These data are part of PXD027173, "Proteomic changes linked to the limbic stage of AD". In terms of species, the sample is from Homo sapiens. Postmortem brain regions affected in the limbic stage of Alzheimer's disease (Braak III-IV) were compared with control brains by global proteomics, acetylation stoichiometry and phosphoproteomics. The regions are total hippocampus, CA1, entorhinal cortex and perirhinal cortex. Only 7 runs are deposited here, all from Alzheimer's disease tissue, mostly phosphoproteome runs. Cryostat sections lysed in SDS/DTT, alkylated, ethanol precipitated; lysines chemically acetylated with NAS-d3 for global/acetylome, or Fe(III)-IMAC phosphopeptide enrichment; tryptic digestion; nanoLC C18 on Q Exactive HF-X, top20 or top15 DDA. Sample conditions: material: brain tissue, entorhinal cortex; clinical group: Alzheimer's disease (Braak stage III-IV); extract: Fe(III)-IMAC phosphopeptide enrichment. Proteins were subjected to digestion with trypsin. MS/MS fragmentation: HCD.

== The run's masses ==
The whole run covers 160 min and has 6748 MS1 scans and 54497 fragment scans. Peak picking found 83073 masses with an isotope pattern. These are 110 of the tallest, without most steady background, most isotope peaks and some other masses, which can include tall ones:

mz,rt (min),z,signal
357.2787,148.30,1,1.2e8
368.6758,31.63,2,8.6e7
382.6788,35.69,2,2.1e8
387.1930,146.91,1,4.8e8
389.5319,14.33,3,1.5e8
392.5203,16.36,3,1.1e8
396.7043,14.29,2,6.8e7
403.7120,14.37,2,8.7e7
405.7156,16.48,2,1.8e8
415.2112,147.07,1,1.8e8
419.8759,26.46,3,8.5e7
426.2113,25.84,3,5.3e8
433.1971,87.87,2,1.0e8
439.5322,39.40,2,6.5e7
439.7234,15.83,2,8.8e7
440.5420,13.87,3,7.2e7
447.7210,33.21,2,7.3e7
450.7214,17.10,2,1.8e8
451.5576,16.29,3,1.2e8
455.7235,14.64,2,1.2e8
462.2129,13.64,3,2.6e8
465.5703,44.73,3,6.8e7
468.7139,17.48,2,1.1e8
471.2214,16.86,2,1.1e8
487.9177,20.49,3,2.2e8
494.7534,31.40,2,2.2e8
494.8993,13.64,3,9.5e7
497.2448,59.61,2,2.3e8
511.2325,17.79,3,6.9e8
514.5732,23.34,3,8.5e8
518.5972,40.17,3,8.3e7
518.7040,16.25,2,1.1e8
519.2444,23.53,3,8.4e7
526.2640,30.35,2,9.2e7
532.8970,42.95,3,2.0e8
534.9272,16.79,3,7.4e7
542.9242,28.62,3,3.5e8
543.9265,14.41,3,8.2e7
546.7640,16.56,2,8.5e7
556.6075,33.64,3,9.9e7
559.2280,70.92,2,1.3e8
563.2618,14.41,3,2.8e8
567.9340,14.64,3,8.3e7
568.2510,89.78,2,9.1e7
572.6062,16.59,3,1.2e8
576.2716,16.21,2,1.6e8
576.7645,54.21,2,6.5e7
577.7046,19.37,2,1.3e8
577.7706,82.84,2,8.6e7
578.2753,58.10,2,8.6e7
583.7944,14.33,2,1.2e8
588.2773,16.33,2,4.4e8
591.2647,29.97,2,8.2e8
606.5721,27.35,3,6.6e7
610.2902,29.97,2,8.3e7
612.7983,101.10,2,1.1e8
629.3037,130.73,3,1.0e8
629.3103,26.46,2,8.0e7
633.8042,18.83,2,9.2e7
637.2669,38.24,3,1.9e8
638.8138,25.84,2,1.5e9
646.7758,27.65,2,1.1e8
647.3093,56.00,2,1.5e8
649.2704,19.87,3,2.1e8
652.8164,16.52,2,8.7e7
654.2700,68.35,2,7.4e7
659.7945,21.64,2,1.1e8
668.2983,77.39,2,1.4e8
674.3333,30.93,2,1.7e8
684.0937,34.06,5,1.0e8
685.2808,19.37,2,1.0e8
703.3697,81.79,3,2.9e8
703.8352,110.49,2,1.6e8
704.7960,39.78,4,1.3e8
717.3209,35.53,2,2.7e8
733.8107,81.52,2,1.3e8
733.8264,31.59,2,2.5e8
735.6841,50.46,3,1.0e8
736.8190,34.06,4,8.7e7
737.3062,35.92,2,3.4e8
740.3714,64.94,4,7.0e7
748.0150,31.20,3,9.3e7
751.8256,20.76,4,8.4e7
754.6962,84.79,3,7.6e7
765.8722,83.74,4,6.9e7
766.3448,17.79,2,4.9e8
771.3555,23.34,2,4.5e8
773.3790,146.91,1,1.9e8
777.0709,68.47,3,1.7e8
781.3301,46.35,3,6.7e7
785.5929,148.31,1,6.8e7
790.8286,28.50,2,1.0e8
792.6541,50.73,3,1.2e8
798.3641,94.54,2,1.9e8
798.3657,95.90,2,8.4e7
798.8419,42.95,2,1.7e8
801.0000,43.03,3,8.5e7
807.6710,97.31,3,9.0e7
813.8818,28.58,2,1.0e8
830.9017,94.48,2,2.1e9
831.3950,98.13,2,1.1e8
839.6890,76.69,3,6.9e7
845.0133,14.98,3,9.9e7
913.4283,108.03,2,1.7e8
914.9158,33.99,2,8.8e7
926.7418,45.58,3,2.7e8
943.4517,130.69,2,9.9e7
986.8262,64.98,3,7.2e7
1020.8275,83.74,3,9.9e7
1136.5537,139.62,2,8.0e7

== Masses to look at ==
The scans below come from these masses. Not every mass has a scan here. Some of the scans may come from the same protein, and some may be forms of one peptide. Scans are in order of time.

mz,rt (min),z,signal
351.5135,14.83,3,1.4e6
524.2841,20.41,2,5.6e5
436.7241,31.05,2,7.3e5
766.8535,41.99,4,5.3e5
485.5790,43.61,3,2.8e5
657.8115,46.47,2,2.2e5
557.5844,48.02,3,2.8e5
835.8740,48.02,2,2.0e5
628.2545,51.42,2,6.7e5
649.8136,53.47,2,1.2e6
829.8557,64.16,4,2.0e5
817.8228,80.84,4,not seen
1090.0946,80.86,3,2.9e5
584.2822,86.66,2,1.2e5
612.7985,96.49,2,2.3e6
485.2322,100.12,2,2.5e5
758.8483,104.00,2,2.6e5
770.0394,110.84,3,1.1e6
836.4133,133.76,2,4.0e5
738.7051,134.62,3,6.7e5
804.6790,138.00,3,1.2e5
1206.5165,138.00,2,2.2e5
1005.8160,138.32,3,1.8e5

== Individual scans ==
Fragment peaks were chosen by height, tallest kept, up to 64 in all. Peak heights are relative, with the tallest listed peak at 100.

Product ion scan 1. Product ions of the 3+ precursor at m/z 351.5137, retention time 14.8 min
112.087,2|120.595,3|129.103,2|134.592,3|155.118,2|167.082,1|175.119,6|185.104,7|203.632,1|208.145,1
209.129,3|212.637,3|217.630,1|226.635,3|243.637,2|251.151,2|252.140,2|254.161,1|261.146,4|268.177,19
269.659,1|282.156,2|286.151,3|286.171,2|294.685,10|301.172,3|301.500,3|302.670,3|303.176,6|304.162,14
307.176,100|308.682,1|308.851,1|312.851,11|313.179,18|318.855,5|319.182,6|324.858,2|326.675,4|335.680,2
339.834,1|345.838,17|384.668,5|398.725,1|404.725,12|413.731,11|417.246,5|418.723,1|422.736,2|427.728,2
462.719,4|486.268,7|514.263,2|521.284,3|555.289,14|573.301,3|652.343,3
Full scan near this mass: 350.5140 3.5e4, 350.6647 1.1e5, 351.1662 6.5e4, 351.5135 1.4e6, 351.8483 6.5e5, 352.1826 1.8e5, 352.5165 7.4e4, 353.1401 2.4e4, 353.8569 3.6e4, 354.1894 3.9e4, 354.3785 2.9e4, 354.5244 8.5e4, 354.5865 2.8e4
Call: KRPSS(+79.97)LER
Certainty: 95%
From: Filaggrin (FLG, P20930), a common contaminant
Matched peaks:
* 268.18 = b2-NH3+
* 345.84 = prec-NH3+++
* 304.16 = y2+
* 413.73 = y7-H3PO4++
* 486.27 = y4-H3PO4+
* 175.12 = y1+
* 384.67 = y6++
* 417.25 = y3+
* 318.86 = prec-H3PO4+++
* 462.72 = y7++
* 226.64 = b4-NH3++
* 134.59 = b2-NH3++
* 286.15 = y2-H2O+
* 573.30 = y5-H3PO4+
* 209.13 = y3++
* 335.68 = y6-H3PO4++
* 243.64 = y4-H3PO4++
* 112.09 = imm(R-NH3)
* 269.66 = b5-H3PO4++

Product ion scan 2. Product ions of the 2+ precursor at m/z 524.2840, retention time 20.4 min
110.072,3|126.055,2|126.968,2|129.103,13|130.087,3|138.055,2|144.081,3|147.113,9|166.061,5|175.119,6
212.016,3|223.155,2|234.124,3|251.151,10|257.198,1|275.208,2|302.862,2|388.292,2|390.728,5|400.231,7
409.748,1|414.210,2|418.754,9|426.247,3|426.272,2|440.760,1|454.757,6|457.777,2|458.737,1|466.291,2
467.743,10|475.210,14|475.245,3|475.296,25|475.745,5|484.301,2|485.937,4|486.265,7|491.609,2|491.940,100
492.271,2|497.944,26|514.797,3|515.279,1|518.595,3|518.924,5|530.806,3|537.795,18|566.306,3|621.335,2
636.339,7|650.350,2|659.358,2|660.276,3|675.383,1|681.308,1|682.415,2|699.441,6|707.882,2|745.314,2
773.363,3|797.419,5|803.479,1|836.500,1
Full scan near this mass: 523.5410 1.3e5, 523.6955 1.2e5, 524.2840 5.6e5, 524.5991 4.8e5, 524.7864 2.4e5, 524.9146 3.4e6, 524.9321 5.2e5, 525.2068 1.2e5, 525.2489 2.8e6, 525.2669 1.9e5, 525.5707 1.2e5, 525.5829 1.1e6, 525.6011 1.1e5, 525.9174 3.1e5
Call: IHS(+79.97)EILKK
Certainty: 99%
From: Glycogen phosphorylase, muscle form (PYGM, P11217)
Matched peaks:
* 475.30 = prec-H3PO4++
* 129.10 = y1-H2O+
* 251.15 = b2+
* 467.74 = y7++
* 147.11 = y1+
* 418.75 = y7-H3PO4++
* 699.44 = y6-H3PO4+
* 797.42 = y6+
* 660.28 = b5+
* 130.09 = y1-NH3+
* 110.07 = imm(H)
* 773.36 = b6+
* 223.16 = a2+
* 275.21 = y2+
* 388.29 = y3+
* 836.50 = y7-H3PO4+
* 515.28 = prec-H2O++
* 803.48 = b7-H3PO4+
* 675.38 = b6-H3PO4+
* 458.74 = y7-H2O++
* 257.20 = y2-H2O+

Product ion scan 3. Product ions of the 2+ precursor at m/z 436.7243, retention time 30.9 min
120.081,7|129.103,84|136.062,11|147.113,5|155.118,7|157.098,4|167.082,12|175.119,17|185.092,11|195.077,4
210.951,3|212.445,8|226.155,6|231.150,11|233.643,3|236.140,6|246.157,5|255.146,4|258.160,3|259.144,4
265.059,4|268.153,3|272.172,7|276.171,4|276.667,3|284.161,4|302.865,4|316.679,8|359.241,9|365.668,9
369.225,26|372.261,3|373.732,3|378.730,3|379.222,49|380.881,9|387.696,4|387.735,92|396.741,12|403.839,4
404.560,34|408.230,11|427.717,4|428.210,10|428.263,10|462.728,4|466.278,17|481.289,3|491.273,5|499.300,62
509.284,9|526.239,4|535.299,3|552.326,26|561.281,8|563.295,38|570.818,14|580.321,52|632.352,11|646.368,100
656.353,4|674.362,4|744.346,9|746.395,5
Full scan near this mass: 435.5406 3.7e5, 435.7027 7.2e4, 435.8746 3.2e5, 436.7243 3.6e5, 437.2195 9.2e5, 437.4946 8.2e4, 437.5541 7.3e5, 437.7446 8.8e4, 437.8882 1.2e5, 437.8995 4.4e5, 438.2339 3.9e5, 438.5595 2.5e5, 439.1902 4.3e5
Call: KFAS(+79.97)IAR
Certainty: 99%
From: Muscarinic acetylcholine receptor M4 (CHRM4, P08173)
Matched peaks:
* 646.37 = y6-H3PO4+
* 387.74 = prec-H3PO4++
* 499.30 = y5-H3PO4+
* 175.12 = y1+
* 428.21 = prec-NH3++
* 428.26 = y4-H3PO4+
* 744.35 = y6+
* 359.24 = y3+
* 120.08 = imm(F)
* 246.16 = y2+
* 259.14 = b2-NH3+
* 276.17 = b2+
* 526.24 = y4+
* 427.72 = prec-H2O++
* 258.16 = b2-H2O+

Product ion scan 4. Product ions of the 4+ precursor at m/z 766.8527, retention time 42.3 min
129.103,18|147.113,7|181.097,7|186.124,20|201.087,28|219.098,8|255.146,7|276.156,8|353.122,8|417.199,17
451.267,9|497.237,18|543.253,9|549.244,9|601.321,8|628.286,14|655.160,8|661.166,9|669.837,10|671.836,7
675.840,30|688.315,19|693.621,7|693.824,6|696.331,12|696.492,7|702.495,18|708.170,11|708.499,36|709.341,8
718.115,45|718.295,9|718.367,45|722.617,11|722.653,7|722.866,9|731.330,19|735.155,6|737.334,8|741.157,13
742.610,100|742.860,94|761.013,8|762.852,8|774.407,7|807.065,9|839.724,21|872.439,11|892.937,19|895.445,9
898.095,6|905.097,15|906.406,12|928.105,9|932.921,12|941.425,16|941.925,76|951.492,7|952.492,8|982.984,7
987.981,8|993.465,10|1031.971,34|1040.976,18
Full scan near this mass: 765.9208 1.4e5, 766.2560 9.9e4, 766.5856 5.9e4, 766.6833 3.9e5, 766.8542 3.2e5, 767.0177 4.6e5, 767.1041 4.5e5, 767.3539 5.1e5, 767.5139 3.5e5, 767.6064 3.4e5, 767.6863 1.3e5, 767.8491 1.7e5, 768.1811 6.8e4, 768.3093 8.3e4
Call: unknown

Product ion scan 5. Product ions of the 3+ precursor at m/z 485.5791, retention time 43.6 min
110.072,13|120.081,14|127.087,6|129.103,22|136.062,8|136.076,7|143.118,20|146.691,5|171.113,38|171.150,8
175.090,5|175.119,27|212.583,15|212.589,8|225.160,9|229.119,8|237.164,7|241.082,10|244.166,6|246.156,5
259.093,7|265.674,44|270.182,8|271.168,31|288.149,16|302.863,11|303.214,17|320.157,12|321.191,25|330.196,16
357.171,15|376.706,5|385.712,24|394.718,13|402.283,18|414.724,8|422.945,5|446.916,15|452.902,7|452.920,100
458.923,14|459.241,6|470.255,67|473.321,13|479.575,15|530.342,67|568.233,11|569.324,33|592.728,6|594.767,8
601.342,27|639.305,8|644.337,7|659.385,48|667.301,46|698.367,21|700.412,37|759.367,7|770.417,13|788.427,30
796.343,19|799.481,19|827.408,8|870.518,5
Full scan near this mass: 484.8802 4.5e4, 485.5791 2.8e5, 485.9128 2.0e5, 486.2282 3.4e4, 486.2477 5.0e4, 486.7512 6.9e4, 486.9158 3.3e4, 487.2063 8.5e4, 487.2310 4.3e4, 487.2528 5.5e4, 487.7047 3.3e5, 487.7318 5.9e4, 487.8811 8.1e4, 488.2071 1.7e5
Call: RMS(+79.97)LVEEGAVKR
Certainty: 99%
From: Glycogen phosphorylase, muscle form (PYGM, P11217)
Matched peaks:
* 452.92 = prec-H3PO4+++
* 470.26 = b4-H3PO4+
* 530.34 = y5+
* 659.39 = y6+
* 667.30 = b5+
* 265.67 = y5++
* 171.11 = int(AV)
* 569.32 = b5-H3PO4+
* 788.43 = y7+
* 175.12 = y1+
* 321.19 = y6-H2O++
* 385.71 = y7-H2O++
* 698.37 = b6-H3PO4+
* 143.12 = int(AV-CO)
* 796.34 = b6+
* 402.28 = y3+
* 303.21 = y2+
* 330.20 = y6++
* 288.15 = b2+
* 357.17 = b3-H3PO4+
* 479.58 = prec-H2O+++
* 394.72 = y7++
* 770.42 = y7-H2O+
* 473.32 = y4+
* 568.23 = b4+
* 241.08 = int(EE-H2O)
* 827.41 = b7-H3PO4+
* 229.12 = int(VE)
* 639.31 = a5+
* 259.09 = int(EE)
* 237.16 = y4++

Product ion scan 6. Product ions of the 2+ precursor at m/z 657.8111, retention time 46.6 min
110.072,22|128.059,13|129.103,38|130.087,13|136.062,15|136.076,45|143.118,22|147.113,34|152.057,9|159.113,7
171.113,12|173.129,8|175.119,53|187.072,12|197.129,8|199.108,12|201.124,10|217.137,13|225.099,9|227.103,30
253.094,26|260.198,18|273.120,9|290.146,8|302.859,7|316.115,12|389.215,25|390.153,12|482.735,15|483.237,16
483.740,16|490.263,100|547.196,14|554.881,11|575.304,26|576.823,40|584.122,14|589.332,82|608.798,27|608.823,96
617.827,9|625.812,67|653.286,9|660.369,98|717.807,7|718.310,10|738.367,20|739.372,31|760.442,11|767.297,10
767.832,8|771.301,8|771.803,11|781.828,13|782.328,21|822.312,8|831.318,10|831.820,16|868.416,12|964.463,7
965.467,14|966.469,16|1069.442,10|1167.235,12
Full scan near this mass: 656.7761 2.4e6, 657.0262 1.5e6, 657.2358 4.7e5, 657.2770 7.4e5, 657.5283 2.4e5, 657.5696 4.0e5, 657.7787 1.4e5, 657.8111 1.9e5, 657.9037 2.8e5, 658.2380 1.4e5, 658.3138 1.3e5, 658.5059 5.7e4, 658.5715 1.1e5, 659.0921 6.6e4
Call: RM(+15.99)S(+79.97)LVEEGAVK
Certainty: 60%
Not ruled out: anything else, 40%
From: Glycogen phosphorylase, muscle form (PYGM, P11217), if the peptide is right
Matched peaks:
* 608.82 = prec-H3PO4++
* 625.81 = prec-CH4SO++
* 129.10 = y1-H2O+
* 147.11 = y1+
* 130.09 = y1-NH3+
* 1069.44 = b9+

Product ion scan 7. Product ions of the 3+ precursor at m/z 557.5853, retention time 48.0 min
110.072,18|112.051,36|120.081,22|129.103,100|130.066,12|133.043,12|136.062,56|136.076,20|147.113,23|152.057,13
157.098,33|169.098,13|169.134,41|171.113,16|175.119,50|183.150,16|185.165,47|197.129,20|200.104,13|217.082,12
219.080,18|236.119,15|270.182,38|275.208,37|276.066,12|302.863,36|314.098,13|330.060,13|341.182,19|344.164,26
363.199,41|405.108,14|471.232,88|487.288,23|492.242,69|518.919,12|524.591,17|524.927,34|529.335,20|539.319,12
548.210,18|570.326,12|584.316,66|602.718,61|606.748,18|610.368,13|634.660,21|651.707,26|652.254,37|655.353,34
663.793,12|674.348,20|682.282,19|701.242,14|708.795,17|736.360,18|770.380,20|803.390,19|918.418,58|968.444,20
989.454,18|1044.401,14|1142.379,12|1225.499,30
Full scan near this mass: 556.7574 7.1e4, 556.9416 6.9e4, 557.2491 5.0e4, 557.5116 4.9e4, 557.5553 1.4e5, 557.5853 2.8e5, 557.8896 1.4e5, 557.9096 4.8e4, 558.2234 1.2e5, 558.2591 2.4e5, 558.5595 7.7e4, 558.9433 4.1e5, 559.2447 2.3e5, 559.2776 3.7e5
Call: RADQLADES(+79.97)LESTR
Certainty: 99%
From: Synaptosomal-associated protein 25 (SNAP25, P60880)
Matched peaks:
* 471.23 = b4+
* 492.24 = y4+
* 584.32 = b5+
* 918.42 = y8-H3PO4+
* 175.12 = y1+
* 363.20 = y3+
* 655.35 = b6+
* 524.93 = prec-H3PO4+++
* 674.35 = y6-H3PO4+
* 770.38 = b7+
* 968.44 = b9-H3PO4+
* 803.39 = y7-H3PO4+
* 989.45 = y9-H3PO4+
* 236.12 = b4++

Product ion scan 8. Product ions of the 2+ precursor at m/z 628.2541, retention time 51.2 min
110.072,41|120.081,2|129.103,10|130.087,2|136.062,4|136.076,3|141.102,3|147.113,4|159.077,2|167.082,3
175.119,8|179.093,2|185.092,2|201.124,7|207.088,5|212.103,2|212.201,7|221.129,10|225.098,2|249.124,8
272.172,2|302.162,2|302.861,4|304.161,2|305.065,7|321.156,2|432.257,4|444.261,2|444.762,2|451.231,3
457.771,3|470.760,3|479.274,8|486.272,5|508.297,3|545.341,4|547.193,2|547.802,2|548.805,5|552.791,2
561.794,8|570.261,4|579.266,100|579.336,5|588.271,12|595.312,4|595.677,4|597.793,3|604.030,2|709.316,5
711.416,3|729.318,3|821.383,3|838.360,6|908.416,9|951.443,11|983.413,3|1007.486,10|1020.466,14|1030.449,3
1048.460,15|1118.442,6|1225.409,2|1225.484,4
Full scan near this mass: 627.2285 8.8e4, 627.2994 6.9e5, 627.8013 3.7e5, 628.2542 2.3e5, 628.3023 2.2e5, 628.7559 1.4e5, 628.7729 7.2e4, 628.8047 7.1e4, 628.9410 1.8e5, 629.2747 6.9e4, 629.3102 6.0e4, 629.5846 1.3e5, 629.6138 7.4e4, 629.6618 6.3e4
Call: HS(+79.97)LEEEFER
Certainty: 99%
From: PEX5-related protein (PEX5L, Q8IYB4)
Matched peaks:
* 579.27 = prec-H3PO4++
* 110.07 = imm(H)
* 1020.47 = y8-H3PO4+
* 951.44 = y7+
* 175.12 = y1+
* 305.07 = b2+
* 838.36 = y6+
* 1118.44 = y8+
* 207.09 = b2-H3PO4+
* 709.32 = y5+
* 451.23 = y3+
* 983.41 = b8-H3PO4+
* 547.19 = b4+
* 120.08 = imm(F)
* 304.16 = y2+

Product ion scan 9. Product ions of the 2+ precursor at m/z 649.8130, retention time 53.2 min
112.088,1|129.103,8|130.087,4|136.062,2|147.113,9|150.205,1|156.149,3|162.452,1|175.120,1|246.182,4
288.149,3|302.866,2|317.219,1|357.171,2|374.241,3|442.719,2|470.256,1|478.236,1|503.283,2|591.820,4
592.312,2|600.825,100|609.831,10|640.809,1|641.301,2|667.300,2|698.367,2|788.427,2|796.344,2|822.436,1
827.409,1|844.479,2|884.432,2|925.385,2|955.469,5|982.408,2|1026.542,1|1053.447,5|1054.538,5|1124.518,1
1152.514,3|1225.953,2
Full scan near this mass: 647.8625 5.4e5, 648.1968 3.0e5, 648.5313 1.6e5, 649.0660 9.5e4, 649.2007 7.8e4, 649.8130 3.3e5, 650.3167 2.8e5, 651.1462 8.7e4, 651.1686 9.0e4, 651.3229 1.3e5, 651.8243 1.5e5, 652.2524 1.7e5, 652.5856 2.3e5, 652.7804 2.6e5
Against scan 5, this peptide measures about 156.10 Da lighter. The peaks in common include that scan's b2+, b5+ and b6+. Moved by the same mass: scan 5's y2+ to 147.11 (y1+ here), y3+ to 246.18 (y2+ here), y4+ to 317.22 (y3+ here), y5+ to 374.24 (y4+ here), y6+ to 503.28 (y5+ here).
Call: RMS(+79.97)LVEEGAVK
Certainty: 99%
From: Glycogen phosphorylase, muscle form (PYGM, P11217)
Matched peaks:
* 600.83 = prec-H3PO4++
* 147.11 = y1+
* 129.10 = y1-H2O+
* 1053.45 = b9+
* 1054.54 = b10-H3PO4+
* 955.47 = b9-H3PO4+
* 246.18 = y2+
* 130.09 = y1-NH3+
* 1152.51 = b10+
* 374.24 = y4+
* 288.15 = b2+
* 442.72 = b8-H3PO4++
* 982.41 = b8+
* 884.43 = b8-H3PO4+
* 357.17 = b3-H3PO4+
* 503.28 = y5+
* 698.37 = b6-H3PO4+
* 925.39 = b7+
* 796.34 = b6+
* 667.30 = b5+
* 844.48 = y8+
* 641.30 = prec-NH3++
* 827.41 = b7-H3PO4+
* 470.26 = b4-H3PO4+
* 112.09 = imm(R-NH3)
* 640.81 = prec-H2O++
* 317.22 = y3+
* 478.24 = b9-H3PO4++
* 1124.52 = y10-H2O+

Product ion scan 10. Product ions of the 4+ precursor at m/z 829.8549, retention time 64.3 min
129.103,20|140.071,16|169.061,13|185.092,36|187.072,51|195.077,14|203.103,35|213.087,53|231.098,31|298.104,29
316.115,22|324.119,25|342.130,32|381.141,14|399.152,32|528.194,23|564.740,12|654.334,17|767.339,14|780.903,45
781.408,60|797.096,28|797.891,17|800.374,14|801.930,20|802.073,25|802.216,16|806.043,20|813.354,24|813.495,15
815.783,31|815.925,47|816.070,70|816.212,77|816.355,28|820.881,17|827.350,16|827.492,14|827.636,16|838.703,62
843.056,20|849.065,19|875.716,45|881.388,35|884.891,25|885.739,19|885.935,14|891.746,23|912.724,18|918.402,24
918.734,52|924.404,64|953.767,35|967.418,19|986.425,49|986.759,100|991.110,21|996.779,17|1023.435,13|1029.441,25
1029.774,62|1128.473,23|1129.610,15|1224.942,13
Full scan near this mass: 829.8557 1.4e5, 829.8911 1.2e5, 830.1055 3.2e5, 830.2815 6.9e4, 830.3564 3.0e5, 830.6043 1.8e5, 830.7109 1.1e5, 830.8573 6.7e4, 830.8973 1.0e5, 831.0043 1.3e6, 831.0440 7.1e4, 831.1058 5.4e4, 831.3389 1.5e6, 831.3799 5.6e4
Call: ETEGEEQSQYMHVGS(+79.97)C(+57.02)QHLSSSAEELRK
Certainty: 35%
Not ruled out: ETEGEEQSQYMHVGSC(+57.02)QHLS(+79.97)SSAEELRK, 20%; ETEGEEQSQYMHVGSC(+57.02)QHLSS(+79.97)SAEELRK, 10%; ETEGEEQSQYMHVGSC(+57.02)QHLSSS(+79.97)AEELRK, 10%; anything else, 25%
From: Potassium voltage-gated channel subfamily A member 3 (KCNA3, P22001), if the peptide is right
Matched peaks (first sequence):
* 986.76 = y25+++ 13C
* 924.40 = y23+++
* 1029.77 = y26+++ 13C
* 838.70 = y21+++
* 213.09 = b2-H2O+
* 986.43 = y25+++
* 203.10 = a2+
* 881.39 = y22+++
* 342.13 = b3-H2O+
* 399.15 = b4-H2O+
* 231.10 = b2+
* 298.10 = int(EGE-H2O)
* 884.89 = y15++
* 1029.44 = y26+++
* 528.19 = b5-H2O+
* 316.12 = int(EGE)
* 129.10 = y1-H2O+
* 967.42 = y24+++

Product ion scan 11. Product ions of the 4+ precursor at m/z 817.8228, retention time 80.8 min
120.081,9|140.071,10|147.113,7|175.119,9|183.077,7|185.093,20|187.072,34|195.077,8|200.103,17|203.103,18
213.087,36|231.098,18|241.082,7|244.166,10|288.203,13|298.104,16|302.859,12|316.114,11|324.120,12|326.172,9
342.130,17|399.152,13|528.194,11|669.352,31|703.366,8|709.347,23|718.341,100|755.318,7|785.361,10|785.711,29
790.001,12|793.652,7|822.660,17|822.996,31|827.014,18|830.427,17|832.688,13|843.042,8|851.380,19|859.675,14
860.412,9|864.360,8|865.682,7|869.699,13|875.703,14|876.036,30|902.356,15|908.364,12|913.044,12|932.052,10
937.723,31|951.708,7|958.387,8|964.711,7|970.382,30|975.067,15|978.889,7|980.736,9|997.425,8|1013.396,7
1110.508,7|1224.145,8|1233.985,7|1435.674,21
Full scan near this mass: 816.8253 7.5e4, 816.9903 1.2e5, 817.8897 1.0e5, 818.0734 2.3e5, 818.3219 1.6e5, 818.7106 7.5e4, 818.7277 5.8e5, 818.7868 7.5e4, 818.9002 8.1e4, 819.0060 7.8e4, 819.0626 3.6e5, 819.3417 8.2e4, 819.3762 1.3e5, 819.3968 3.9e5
Call: ETEGEEQSQYMHVGS(+79.97)C(+57.02)QHLS(+79.97)SSAEELR
Certainty: 30%
Not ruled out: ETEGEEQSQYMHVGS(+79.97)C(+57.02)QHLSS(+79.97)SAEELR, 25%; ETEGEEQSQYMHVGS(+79.97)C(+57.02)QHLSSS(+79.97)AEELR, 25%; anything else, 20%
From: Potassium voltage-gated channel subfamily A member 3 (KCNA3, P22001), if the peptide is right
Matched peaks (first sequence):
* 213.09 = b2-H2O+
* 823.00 = y20+++ 13C
* 970.38 = y24+++
* 231.10 = b2+
* 203.10 = a2+
* 342.13 = b3-H2O+
* 822.66 = y20+++
* 298.10 = int(EGE-H2O)
* 399.15 = b4-H2O+
* 288.20 = y2+
* 908.36 = y22+++
* 316.11 = int(EGE)
* 528.19 = b5-H2O+
* 175.12 = y1+
* 860.41 = y8-H3PO4+
* 958.39 = y8+
* 1013.40 = y25+++
* 793.65 = y19+++
* 978.89 = y16++

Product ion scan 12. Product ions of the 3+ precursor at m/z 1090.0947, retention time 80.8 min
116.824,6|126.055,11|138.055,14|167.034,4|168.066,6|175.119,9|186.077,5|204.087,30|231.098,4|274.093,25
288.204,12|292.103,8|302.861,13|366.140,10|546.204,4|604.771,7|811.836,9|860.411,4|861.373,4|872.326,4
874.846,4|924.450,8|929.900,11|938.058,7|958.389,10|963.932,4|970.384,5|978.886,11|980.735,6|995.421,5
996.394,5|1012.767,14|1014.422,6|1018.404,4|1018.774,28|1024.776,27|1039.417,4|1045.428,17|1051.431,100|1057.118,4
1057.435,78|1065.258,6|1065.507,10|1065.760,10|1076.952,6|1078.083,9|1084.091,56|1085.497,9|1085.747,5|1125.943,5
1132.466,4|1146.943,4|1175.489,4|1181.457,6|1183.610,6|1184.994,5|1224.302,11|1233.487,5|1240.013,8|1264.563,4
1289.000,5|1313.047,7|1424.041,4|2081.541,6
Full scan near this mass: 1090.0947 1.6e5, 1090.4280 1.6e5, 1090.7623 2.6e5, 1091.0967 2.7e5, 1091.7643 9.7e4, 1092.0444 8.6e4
Call: ETEGEEQSQYMHVGS(+79.97)C(+57.02)QHLS(+79.97)SSAEELR
Certainty: 50%
Not ruled out: ETEGEEQSQYMHVGS(+79.97)C(+57.02)QHLSSS(+79.97)AEELR, 20%; ETEGEEQSQYMHVGS(+79.97)C(+57.02)QHLSS(+79.97)SAEELR, 20%
From: Potassium voltage-gated channel subfamily A member 3 (KCNA3, P22001)
Matched peaks (first sequence):
* 1057.44 = prec-H3PO4+++
* 1084.09 = prec-H2O+++
* 288.20 = y2+
* 978.89 = y16++
* 929.90 = y16-H3PO4++
* 958.39 = y8+
* 175.12 = y1+
* 811.84 = y14-H3PO4++
* 1313.05 = y22-H3PO4++
* 604.77 = y10++
* 1076.95 = y18-H3PO4++
* 1181.46 = b10+
* 1233.49 = y20++
* 1289.00 = y21-NH3++
* 1125.94 = y18++
* 995.42 = y17-H3PO4++
* 970.38 = y16-NH3++
* 860.41 = y8-H3PO4+
* 861.37 = y15-H3PO4++
* 546.20 = b5+
* 872.33 = b8-H2O+
* 231.10 = b2+
* 1146.94 = b19-H2O++
* 1018.40 = b9+

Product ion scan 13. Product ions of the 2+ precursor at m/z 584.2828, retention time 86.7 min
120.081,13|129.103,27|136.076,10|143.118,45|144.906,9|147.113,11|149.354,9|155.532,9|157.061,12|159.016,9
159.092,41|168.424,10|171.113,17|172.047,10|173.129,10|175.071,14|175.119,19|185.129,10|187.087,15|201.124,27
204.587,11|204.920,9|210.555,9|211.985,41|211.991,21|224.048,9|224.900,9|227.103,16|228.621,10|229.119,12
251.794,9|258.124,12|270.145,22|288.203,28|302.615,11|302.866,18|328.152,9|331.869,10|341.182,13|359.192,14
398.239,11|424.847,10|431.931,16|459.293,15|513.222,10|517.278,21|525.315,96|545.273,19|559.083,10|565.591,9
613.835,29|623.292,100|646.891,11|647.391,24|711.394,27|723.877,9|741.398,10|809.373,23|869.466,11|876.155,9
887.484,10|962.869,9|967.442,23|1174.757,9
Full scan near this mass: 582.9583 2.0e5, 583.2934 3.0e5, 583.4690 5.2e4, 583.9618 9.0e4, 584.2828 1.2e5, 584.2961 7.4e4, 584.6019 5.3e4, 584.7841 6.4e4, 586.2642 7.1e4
Call: LSSAWPGT(+79.97)LR
Certainty: 99%
From: Heat shock protein beta-8 (HSPB8, Q9UJY1)
Matched peaks:
* 623.29 = y5+
* 525.32 = y5-H3PO4+
* 159.09 = imm(W)
* 288.20 = y2+
* 711.39 = y6-H3PO4+
* 201.12 = b2+
* 967.44 = y8+
* 809.37 = y6+
* 270.15 = b3-H2O+
* 517.28 = a5+
* 545.27 = b5+
* 175.12 = y1+
* 359.19 = b4+
* 175.07 = int(SS)
* 341.18 = b4-H2O+
* 157.06 = int(SS-H2O)
* 258.12 = int(AW)
* 869.47 = y8-H3PO4+
* 173.13 = a2+

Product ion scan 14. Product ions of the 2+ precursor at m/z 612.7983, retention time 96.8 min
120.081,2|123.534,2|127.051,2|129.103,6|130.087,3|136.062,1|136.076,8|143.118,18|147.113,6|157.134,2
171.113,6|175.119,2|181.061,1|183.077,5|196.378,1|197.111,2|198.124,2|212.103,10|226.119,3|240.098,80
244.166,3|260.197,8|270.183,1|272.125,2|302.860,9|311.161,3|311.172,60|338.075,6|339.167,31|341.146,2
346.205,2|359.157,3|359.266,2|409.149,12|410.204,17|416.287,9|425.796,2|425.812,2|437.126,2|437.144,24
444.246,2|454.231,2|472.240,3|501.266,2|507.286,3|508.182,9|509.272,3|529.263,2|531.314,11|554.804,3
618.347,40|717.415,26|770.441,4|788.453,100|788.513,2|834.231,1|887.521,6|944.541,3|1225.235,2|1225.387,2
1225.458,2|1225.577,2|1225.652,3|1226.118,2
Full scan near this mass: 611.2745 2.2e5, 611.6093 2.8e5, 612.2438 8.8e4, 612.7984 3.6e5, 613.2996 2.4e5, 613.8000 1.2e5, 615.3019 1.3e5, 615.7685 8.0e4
Call: (+42.01)-AS(+79.97)GVAVSDGVIK
Certainty: 99%
From: Cofilin-1 (CFL1, P23528)
Matched peaks:
* 788.45 = y8+
* 240.10 = b3-H3PO4+
* 618.35 = y6+
* 339.17 = b4-H3PO4+
* 717.42 = y7+
* 437.14 = b4+
* 143.12 = int(VA-CO)
* 410.20 = b5-H3PO4+
* 409.15 = a4+
* 531.31 = y5+
* 508.18 = b5+
* 416.29 = y4+
* 260.20 = y2+
* 171.11 = int(VA)
* 887.52 = y9+
* 129.10 = y1-H2O+
* 147.11 = y1+
* 338.08 = b3+
* 183.08 = b2-H3PO4+
* 770.44 = y8-H2O+
* 130.09 = y1-NH3+
* 509.27 = b6-H3PO4+
* 944.54 = y10+
* 507.29 = y11-H3PO4++
* 359.16 = int(VSDG)
* 359.27 = y3+
* 272.13 = int(DGV)
* 270.18 = int(VAV)

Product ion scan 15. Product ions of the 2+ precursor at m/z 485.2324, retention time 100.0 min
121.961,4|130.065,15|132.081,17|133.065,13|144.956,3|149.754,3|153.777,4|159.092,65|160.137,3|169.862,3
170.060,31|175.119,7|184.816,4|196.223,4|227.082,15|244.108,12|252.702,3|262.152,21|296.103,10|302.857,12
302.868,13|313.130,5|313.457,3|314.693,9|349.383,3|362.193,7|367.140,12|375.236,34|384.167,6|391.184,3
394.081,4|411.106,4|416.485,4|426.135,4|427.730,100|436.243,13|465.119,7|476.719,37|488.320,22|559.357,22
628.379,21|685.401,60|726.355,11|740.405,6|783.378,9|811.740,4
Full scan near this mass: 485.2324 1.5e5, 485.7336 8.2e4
Call: WGS(+79.97)ALLSR
Certainty: 99%
From: PEX5-related protein (PEX5L, Q8IYB4)
Matched peaks:
* 159.09 = imm(W)
* 685.40 = y7-H3PO4+
* 476.72 = prec-NH3++
* 375.24 = y3+
* 488.32 = y4+
* 559.36 = y5+
* 628.38 = y6-H3PO4+
* 262.15 = y2+
* 436.24 = prec-H3PO4++
* 244.11 = b2+
* 726.36 = y6+
* 783.38 = y7+
* 314.69 = y6-H3PO4++
* 175.12 = y1+
* 384.17 = b4-H3PO4+
* 313.13 = b3-H3PO4+
* 411.11 = b3+

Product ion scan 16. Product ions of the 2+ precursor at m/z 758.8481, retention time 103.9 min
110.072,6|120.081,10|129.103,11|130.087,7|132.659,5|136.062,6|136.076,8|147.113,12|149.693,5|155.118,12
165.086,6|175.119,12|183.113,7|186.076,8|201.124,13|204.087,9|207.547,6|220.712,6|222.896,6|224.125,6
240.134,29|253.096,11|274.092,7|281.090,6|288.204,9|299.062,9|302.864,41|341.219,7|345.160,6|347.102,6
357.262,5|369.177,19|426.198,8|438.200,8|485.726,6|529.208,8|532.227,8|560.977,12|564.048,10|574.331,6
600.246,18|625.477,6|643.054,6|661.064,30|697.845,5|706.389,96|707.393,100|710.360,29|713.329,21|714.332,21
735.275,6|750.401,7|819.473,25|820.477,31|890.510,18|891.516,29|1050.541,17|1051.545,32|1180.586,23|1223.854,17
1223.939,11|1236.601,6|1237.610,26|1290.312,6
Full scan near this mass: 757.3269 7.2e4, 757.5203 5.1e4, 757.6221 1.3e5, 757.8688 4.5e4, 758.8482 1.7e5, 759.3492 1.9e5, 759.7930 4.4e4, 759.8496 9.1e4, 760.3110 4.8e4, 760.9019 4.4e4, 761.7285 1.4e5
Call: S(+79.97)IGEC(+57.02)ALPSAYIR
Certainty: 99%
From: Isoform 3 of Ral GTPase-activating protein subunit alpha-1 (RALGAPA1, Q6GYQ0-3)
Matched peaks:
* 706.39 = y6+
* 240.13 = b3-H3PO4+
* 819.47 = y7+
* 713.33 = b7-H3PO4+
* 369.18 = b4-H3PO4+
* 890.51 = y8+
* 600.25 = b6-H3PO4+
* 1050.54 = y9+
* 175.12 = y1+
* 253.10 = a2+
* 288.20 = y2+
* 529.21 = b5-H3PO4+
* 136.08 = imm(Y)
* 183.11 = b2-H3PO4+
* 347.10 = int(GEC(+57.02))
* 345.16 = int(C(+57.02)AL)
* 281.09 = b2+
* 1236.60 = y11+

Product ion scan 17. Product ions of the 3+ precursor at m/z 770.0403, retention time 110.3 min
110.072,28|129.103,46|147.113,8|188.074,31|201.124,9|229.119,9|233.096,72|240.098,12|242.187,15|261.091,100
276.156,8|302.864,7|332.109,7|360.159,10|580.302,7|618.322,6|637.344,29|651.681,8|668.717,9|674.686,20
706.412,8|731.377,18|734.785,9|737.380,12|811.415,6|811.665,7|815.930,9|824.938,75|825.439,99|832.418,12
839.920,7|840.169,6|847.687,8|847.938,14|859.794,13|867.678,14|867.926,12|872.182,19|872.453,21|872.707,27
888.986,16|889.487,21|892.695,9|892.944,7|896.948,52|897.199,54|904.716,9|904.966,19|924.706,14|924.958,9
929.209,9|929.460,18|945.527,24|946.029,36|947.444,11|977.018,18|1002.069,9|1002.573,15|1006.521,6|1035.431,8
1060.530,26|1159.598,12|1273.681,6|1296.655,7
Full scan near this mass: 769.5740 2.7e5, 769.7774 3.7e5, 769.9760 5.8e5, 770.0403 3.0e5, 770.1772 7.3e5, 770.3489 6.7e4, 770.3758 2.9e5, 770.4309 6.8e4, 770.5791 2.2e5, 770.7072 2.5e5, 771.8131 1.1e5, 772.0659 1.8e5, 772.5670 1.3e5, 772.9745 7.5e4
Call: S(+79.97)TSPGKYPHPGLADFADNLIK
Certainty: 30%
Not ruled out: STS(+79.97)PGKYPHPGLADFADNLIK, 25%; anything else, 45%
From: Rho guanine nucleotide exchange factor TIAM2 (TIAM2, Q8IVF5), if the peptide is right
Matched peaks (first sequence):
* 129.10 = y1-H2O+
* 637.34 = y12++
* 110.07 = imm(H)
* 977.02 = y18++
* 242.19 = y2-H2O+
* 1159.60 = y11-NH3+
* 737.38 = prec-H3PO4+++
* 147.11 = y1+
* 1035.43 = b9+
* 651.68 = y18+++
* 580.30 = y11-NH3++
* 1273.68 = y12+
* 1006.52 = y9+

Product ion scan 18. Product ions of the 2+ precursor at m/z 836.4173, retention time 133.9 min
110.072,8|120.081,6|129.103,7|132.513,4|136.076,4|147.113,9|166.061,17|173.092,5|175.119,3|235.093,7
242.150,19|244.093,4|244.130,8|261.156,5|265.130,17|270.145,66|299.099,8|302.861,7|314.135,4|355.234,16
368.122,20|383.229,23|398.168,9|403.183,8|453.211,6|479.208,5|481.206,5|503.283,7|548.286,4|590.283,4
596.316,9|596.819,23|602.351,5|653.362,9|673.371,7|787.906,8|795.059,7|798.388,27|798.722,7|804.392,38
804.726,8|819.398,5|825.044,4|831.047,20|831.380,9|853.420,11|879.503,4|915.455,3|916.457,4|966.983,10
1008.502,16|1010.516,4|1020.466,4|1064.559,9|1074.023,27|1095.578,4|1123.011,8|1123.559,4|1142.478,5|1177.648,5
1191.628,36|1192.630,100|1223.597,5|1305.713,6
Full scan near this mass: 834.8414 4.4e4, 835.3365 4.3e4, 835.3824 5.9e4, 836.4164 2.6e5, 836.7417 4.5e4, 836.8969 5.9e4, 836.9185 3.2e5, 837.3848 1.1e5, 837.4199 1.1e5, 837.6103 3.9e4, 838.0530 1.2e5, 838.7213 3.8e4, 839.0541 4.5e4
Call: S(+79.97)SLLPTDYLVEINK
Certainty: 45%
Not ruled out: SS(+79.97)LLPTDYLVEINK, 45%
From: Utrophin (UTRN, P46939)
Matched peaks (first sequence):
* 270.15 = b3-H3PO4+
* 1191.63 = y10+
* 383.23 = b4-H3PO4+
* 368.12 = b3+
* 147.11 = y1+
* 596.32 = y10++
* 244.13 = y2-NH3+
* 503.28 = y4+
* 129.10 = y1-H2O+
* 453.21 = a4+
* 261.16 = y2+
* 602.35 = y5+
* 481.21 = b4+
* 314.14 = int(PTD)
* 590.28 = int(PTDYL)
* 136.08 = imm(Y)

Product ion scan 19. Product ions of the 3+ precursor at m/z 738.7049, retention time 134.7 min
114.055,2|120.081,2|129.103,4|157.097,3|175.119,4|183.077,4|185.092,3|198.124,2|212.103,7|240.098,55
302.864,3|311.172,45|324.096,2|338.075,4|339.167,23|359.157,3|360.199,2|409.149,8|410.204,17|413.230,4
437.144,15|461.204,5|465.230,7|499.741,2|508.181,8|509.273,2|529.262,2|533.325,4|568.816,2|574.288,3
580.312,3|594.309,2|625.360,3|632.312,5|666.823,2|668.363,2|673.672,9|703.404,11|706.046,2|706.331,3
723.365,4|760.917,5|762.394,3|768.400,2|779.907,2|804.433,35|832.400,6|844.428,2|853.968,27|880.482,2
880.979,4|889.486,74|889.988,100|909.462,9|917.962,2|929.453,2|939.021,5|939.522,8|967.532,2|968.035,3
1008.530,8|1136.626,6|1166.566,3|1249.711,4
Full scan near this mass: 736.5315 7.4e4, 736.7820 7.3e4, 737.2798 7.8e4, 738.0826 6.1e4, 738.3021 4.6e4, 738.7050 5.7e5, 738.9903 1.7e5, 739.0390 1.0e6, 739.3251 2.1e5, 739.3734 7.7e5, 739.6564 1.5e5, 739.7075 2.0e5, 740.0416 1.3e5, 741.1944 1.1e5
Against scan 14, the neutral mass is about 989.51 Da heavier. Shared peaks include that scan's b3+, b4+ and b5+. Moved by the same mass: that scan's y1+ to 1136.63 (y9+ here), y2+ to 1249.71 (y10+ here).
Call: (+42.01)-AS(+79.97)GVAVSDGVIKVFNDMKVR
Certainty: 99%
From: Cofilin-1 (CFL1, P23528)
Matched peaks:
* 889.99 = y16++ 13C
* 889.49 = y16++
* 240.10 = b3-H3PO4+
* 804.43 = y14++
* 853.97 = y15++
* 339.17 = b4-H3PO4+
* 410.20 = b5-H3PO4+
* 437.14 = b4+
* 703.40 = y12++
* 909.46 = y7+
* 409.15 = a4+
* 939.52 = y17++ 13C
* 1008.53 = y8+
* 508.18 = b5+
* 1136.63 = y9+
* 939.02 = y17++
* 760.92 = y13++
* 1249.71 = y10+
* 533.33 = y4+
* 880.98 = y16-NH3++
* 129.10 = int(GV-CO)
* 183.08 = b2-H3PO4+
* 338.08 = b3+
* 175.12 = y1+
* 762.39 = y6+
* 625.36 = y10++
* 157.10 = int(GV)
* 359.16 = int(VSDG)
* 968.04 = y18++ 13C
* 880.48 = y16-H2O++
* 568.82 = y9++
* 706.05 = prec-H3PO4+++
* 120.08 = imm(F)
* 509.27 = b6-H3PO4+
* 114.06 = b1+
* 324.10 = int(S(+79.97)GV)
* 967.53 = y18++

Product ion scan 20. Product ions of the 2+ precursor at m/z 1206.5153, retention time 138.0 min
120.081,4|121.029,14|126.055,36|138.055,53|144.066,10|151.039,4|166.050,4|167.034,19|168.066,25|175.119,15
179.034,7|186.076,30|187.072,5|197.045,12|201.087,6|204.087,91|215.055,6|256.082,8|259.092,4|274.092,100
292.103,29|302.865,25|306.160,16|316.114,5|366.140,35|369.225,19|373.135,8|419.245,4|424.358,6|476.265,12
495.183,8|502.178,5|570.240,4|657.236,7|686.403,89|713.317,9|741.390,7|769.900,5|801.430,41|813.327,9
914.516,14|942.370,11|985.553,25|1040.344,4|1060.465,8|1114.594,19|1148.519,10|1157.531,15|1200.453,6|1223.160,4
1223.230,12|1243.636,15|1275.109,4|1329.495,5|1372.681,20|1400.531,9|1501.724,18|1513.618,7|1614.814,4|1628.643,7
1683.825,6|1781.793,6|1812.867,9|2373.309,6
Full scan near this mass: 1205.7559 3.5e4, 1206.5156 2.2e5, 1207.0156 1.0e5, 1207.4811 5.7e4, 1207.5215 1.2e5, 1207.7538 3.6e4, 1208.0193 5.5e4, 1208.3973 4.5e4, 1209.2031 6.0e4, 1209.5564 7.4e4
Call: GEDAEES(+79.97)LEEEEALDPLGIMR
Certainty: 99%
From: HCLS1-binding protein 3 (HS1BP3, Q53T59)
Matched peaks:
* 686.40 = y6+
* 801.43 = y7+
* 985.55 = y9+
* 1372.68 = y12+
* 1114.59 = y10+
* 1501.72 = y13+
* 306.16 = y2+
* 1243.64 = y11+
* 175.12 = y1+
* 1157.53 = prec-H3PO4++
* 914.52 = y8+
* 476.27 = y4+
* 942.37 = b9-H3PO4+
* 813.33 = b8-H3PO4+
* 1400.53 = b13-H3PO4+
* 1812.87 = y16-H3PO4+
* 373.14 = b4+
* 1513.62 = b14-H3PO4+
* 1628.64 = b15-H3PO4+
* 1781.79 = y15+
* 1683.83 = y15-H3PO4+
* 1200.45 = b11-H3PO4+
* 1329.50 = b12-H3PO4+
* 502.18 = b5+
* 187.07 = b2+
* 316.11 = int(EDA)
* 1614.81 = y14+
* 419.25 = y3+
* 1040.34 = b9+

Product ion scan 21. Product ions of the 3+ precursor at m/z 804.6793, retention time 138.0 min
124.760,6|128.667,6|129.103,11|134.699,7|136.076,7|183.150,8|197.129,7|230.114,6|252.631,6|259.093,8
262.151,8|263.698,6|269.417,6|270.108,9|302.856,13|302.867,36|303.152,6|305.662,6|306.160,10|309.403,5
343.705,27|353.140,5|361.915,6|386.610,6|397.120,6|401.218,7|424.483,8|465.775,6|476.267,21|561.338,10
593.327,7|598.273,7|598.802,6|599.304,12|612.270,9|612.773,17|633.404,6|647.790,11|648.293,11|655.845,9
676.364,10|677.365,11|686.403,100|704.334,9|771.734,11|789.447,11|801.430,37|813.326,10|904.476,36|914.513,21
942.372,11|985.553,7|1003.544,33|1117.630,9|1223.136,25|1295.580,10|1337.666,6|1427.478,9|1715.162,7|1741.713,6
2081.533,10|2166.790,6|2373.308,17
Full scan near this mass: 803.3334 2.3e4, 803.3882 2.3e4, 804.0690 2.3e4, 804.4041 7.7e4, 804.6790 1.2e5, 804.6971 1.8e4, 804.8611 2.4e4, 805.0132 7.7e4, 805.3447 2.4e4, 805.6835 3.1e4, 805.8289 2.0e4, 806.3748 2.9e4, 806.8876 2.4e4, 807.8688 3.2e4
Same neutral mass as scan 20, in a different charge state and at about the same time. Recurring here: scan 20's y2+, y4+, y6+, y7+, y8+ and y9+.
Call: GEDAEES(+79.97)LEEEEALDPLGIMR
Certainty: 90%
From: HCLS1-binding protein 3 (HS1BP3, Q53T59)
Matched peaks:
* 686.40 = y6+
* 801.43 = y7+
* 343.71 = y6++
* 476.27 = y4+
* 914.51 = y8+
* 942.37 = b9-H3PO4+
* 813.33 = b8-H3PO4+
* 306.16 = y2+
* 1427.48 = b12+
* 401.22 = y7++
* 985.55 = y9+

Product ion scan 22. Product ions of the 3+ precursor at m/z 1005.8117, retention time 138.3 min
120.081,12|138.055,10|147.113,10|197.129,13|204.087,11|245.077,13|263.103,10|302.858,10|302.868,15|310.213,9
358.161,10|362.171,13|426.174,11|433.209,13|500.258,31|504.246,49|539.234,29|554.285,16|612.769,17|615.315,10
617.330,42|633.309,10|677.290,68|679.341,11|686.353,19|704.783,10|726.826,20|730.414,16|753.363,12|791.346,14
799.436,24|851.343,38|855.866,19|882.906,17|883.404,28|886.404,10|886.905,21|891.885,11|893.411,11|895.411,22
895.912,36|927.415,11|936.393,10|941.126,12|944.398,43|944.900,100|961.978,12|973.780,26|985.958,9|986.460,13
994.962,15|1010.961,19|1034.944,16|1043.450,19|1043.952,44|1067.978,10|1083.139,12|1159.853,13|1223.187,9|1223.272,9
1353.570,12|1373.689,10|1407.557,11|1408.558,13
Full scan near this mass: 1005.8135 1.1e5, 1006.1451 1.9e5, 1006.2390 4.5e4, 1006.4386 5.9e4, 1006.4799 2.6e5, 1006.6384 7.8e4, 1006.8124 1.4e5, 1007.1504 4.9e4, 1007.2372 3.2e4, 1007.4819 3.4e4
Call: DFVAAIISIPTPPANTPDESQPSS(+79.97)PGGGGR
Certainty: 70%
Not ruled out: DFVAAIISIPTPPANTPDESQPS(+79.97)SPGGGGR, 20%
From: A-type voltage-gated potassium channel KCND1 (KCND1, Q9NSA2)
Matched peaks (first sequence):
* 504.25 = b5+
* 1043.95 = y21++ 13C
* 944.40 = y19++
* 617.33 = b6+
* 851.34 = y9+
* 895.91 = y19-H3PO4++ 13C
* 500.26 = y6+
* 799.44 = b8-H2O+
* 895.41 = y19-H3PO4++
* 1043.45 = y21++
* 1034.94 = y21-NH3++
* 730.41 = b7+
* 1408.56 = y14+ 13C
* 362.17 = b3+
* 433.21 = b4+
* 753.36 = y9-H3PO4+
* 120.08 = imm(F)
* 426.17 = y9++
* 1407.56 = y14+
* 263.10 = b2+

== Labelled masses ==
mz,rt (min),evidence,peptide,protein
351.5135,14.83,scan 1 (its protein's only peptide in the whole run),KRPSS(+79.97)LER,"FLG, a contaminant (rests on one peptide)"
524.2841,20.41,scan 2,IHS(+79.97)EILKK,PYGM
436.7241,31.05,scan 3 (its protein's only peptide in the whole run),KFAS(+79.97)IAR,CHRM4 (rests on one peptide)
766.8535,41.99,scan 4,unlabelled,-
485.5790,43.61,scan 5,RMS(+79.97)LVEEGAVKR,PYGM
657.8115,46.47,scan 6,RM(+15.99)S(+79.97)LVEEGAVK (uncertain),"PYGM, if the peptide is right"
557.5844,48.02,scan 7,RADQLADES(+79.97)LESTR,SNAP25
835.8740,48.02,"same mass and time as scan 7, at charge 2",RADQLADES(+79.97)LESTR,SNAP25
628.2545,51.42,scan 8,HS(+79.97)LEEEFER,PEX5L
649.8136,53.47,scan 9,RMS(+79.97)LVEEGAVK,PYGM
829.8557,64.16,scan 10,ETEGEEQSQYMHVGS(+79.97)C(+57.02)QHLSSSAEELRK (only a guess),"KCNA3, if the peptide is right"
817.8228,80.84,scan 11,ETEGEEQSQYMHVGS(+79.97)C(+57.02)QHLS(+79.97)SSAEELR (only a guess),"KCNA3, if the peptide is right"
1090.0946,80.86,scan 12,ETEGEEQSQYMHVGS(+79.97)C(+57.02)QHLS(+79.97)SSAEELR (site uncertain),KCNA3
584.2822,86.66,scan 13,LSSAWPGT(+79.97)LR,HSPB8
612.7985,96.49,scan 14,(+42.01)-AS(+79.97)GVAVSDGVIK,CFL1
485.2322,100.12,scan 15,WGS(+79.97)ALLSR,PEX5L
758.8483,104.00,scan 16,S(+79.97)IGEC(+57.02)ALPSAYIR,RALGAPA1
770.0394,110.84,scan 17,S(+79.97)TSPGKYPHPGLADFADNLIK (only a guess),"TIAM2, if the peptide is right"
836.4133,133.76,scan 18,S(+79.97)SLLPTDYLVEINK (site uncertain),UTRN
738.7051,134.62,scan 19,(+42.01)-AS(+79.97)GVAVSDGVIKVFNDMKVR,CFL1
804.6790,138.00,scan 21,GEDAEES(+79.97)LEEEEALDPLGIMR,HS1BP3
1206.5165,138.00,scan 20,GEDAEES(+79.97)LEEEEALDPLGIMR,HS1BP3
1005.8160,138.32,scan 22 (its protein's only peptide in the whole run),DFVAAIISIPTPPANTPDESQPSS(+79.97)PGGGGR (site uncertain),KCND1 (rests on one peptide)

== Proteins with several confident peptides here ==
- Scans 2, 5 and 9: 3 peptides of Glycogen phosphorylase, muscle form (PYGM, P11217). These scans cover residues 428-439 and 459-466 of its 842 residues. Scan 6 may belong here too.
- Scans 8 and 15: 2 peptides of PEX5-related protein (PEX5L, Q8IYB4). These scans cover residues 251-258 and 260-268 of its 626 residues.
- Scans 14 and 19: 2 peptides of Cofilin-1 (CFL1, P23528). These scans cover residues 2-21 of its 166 residues.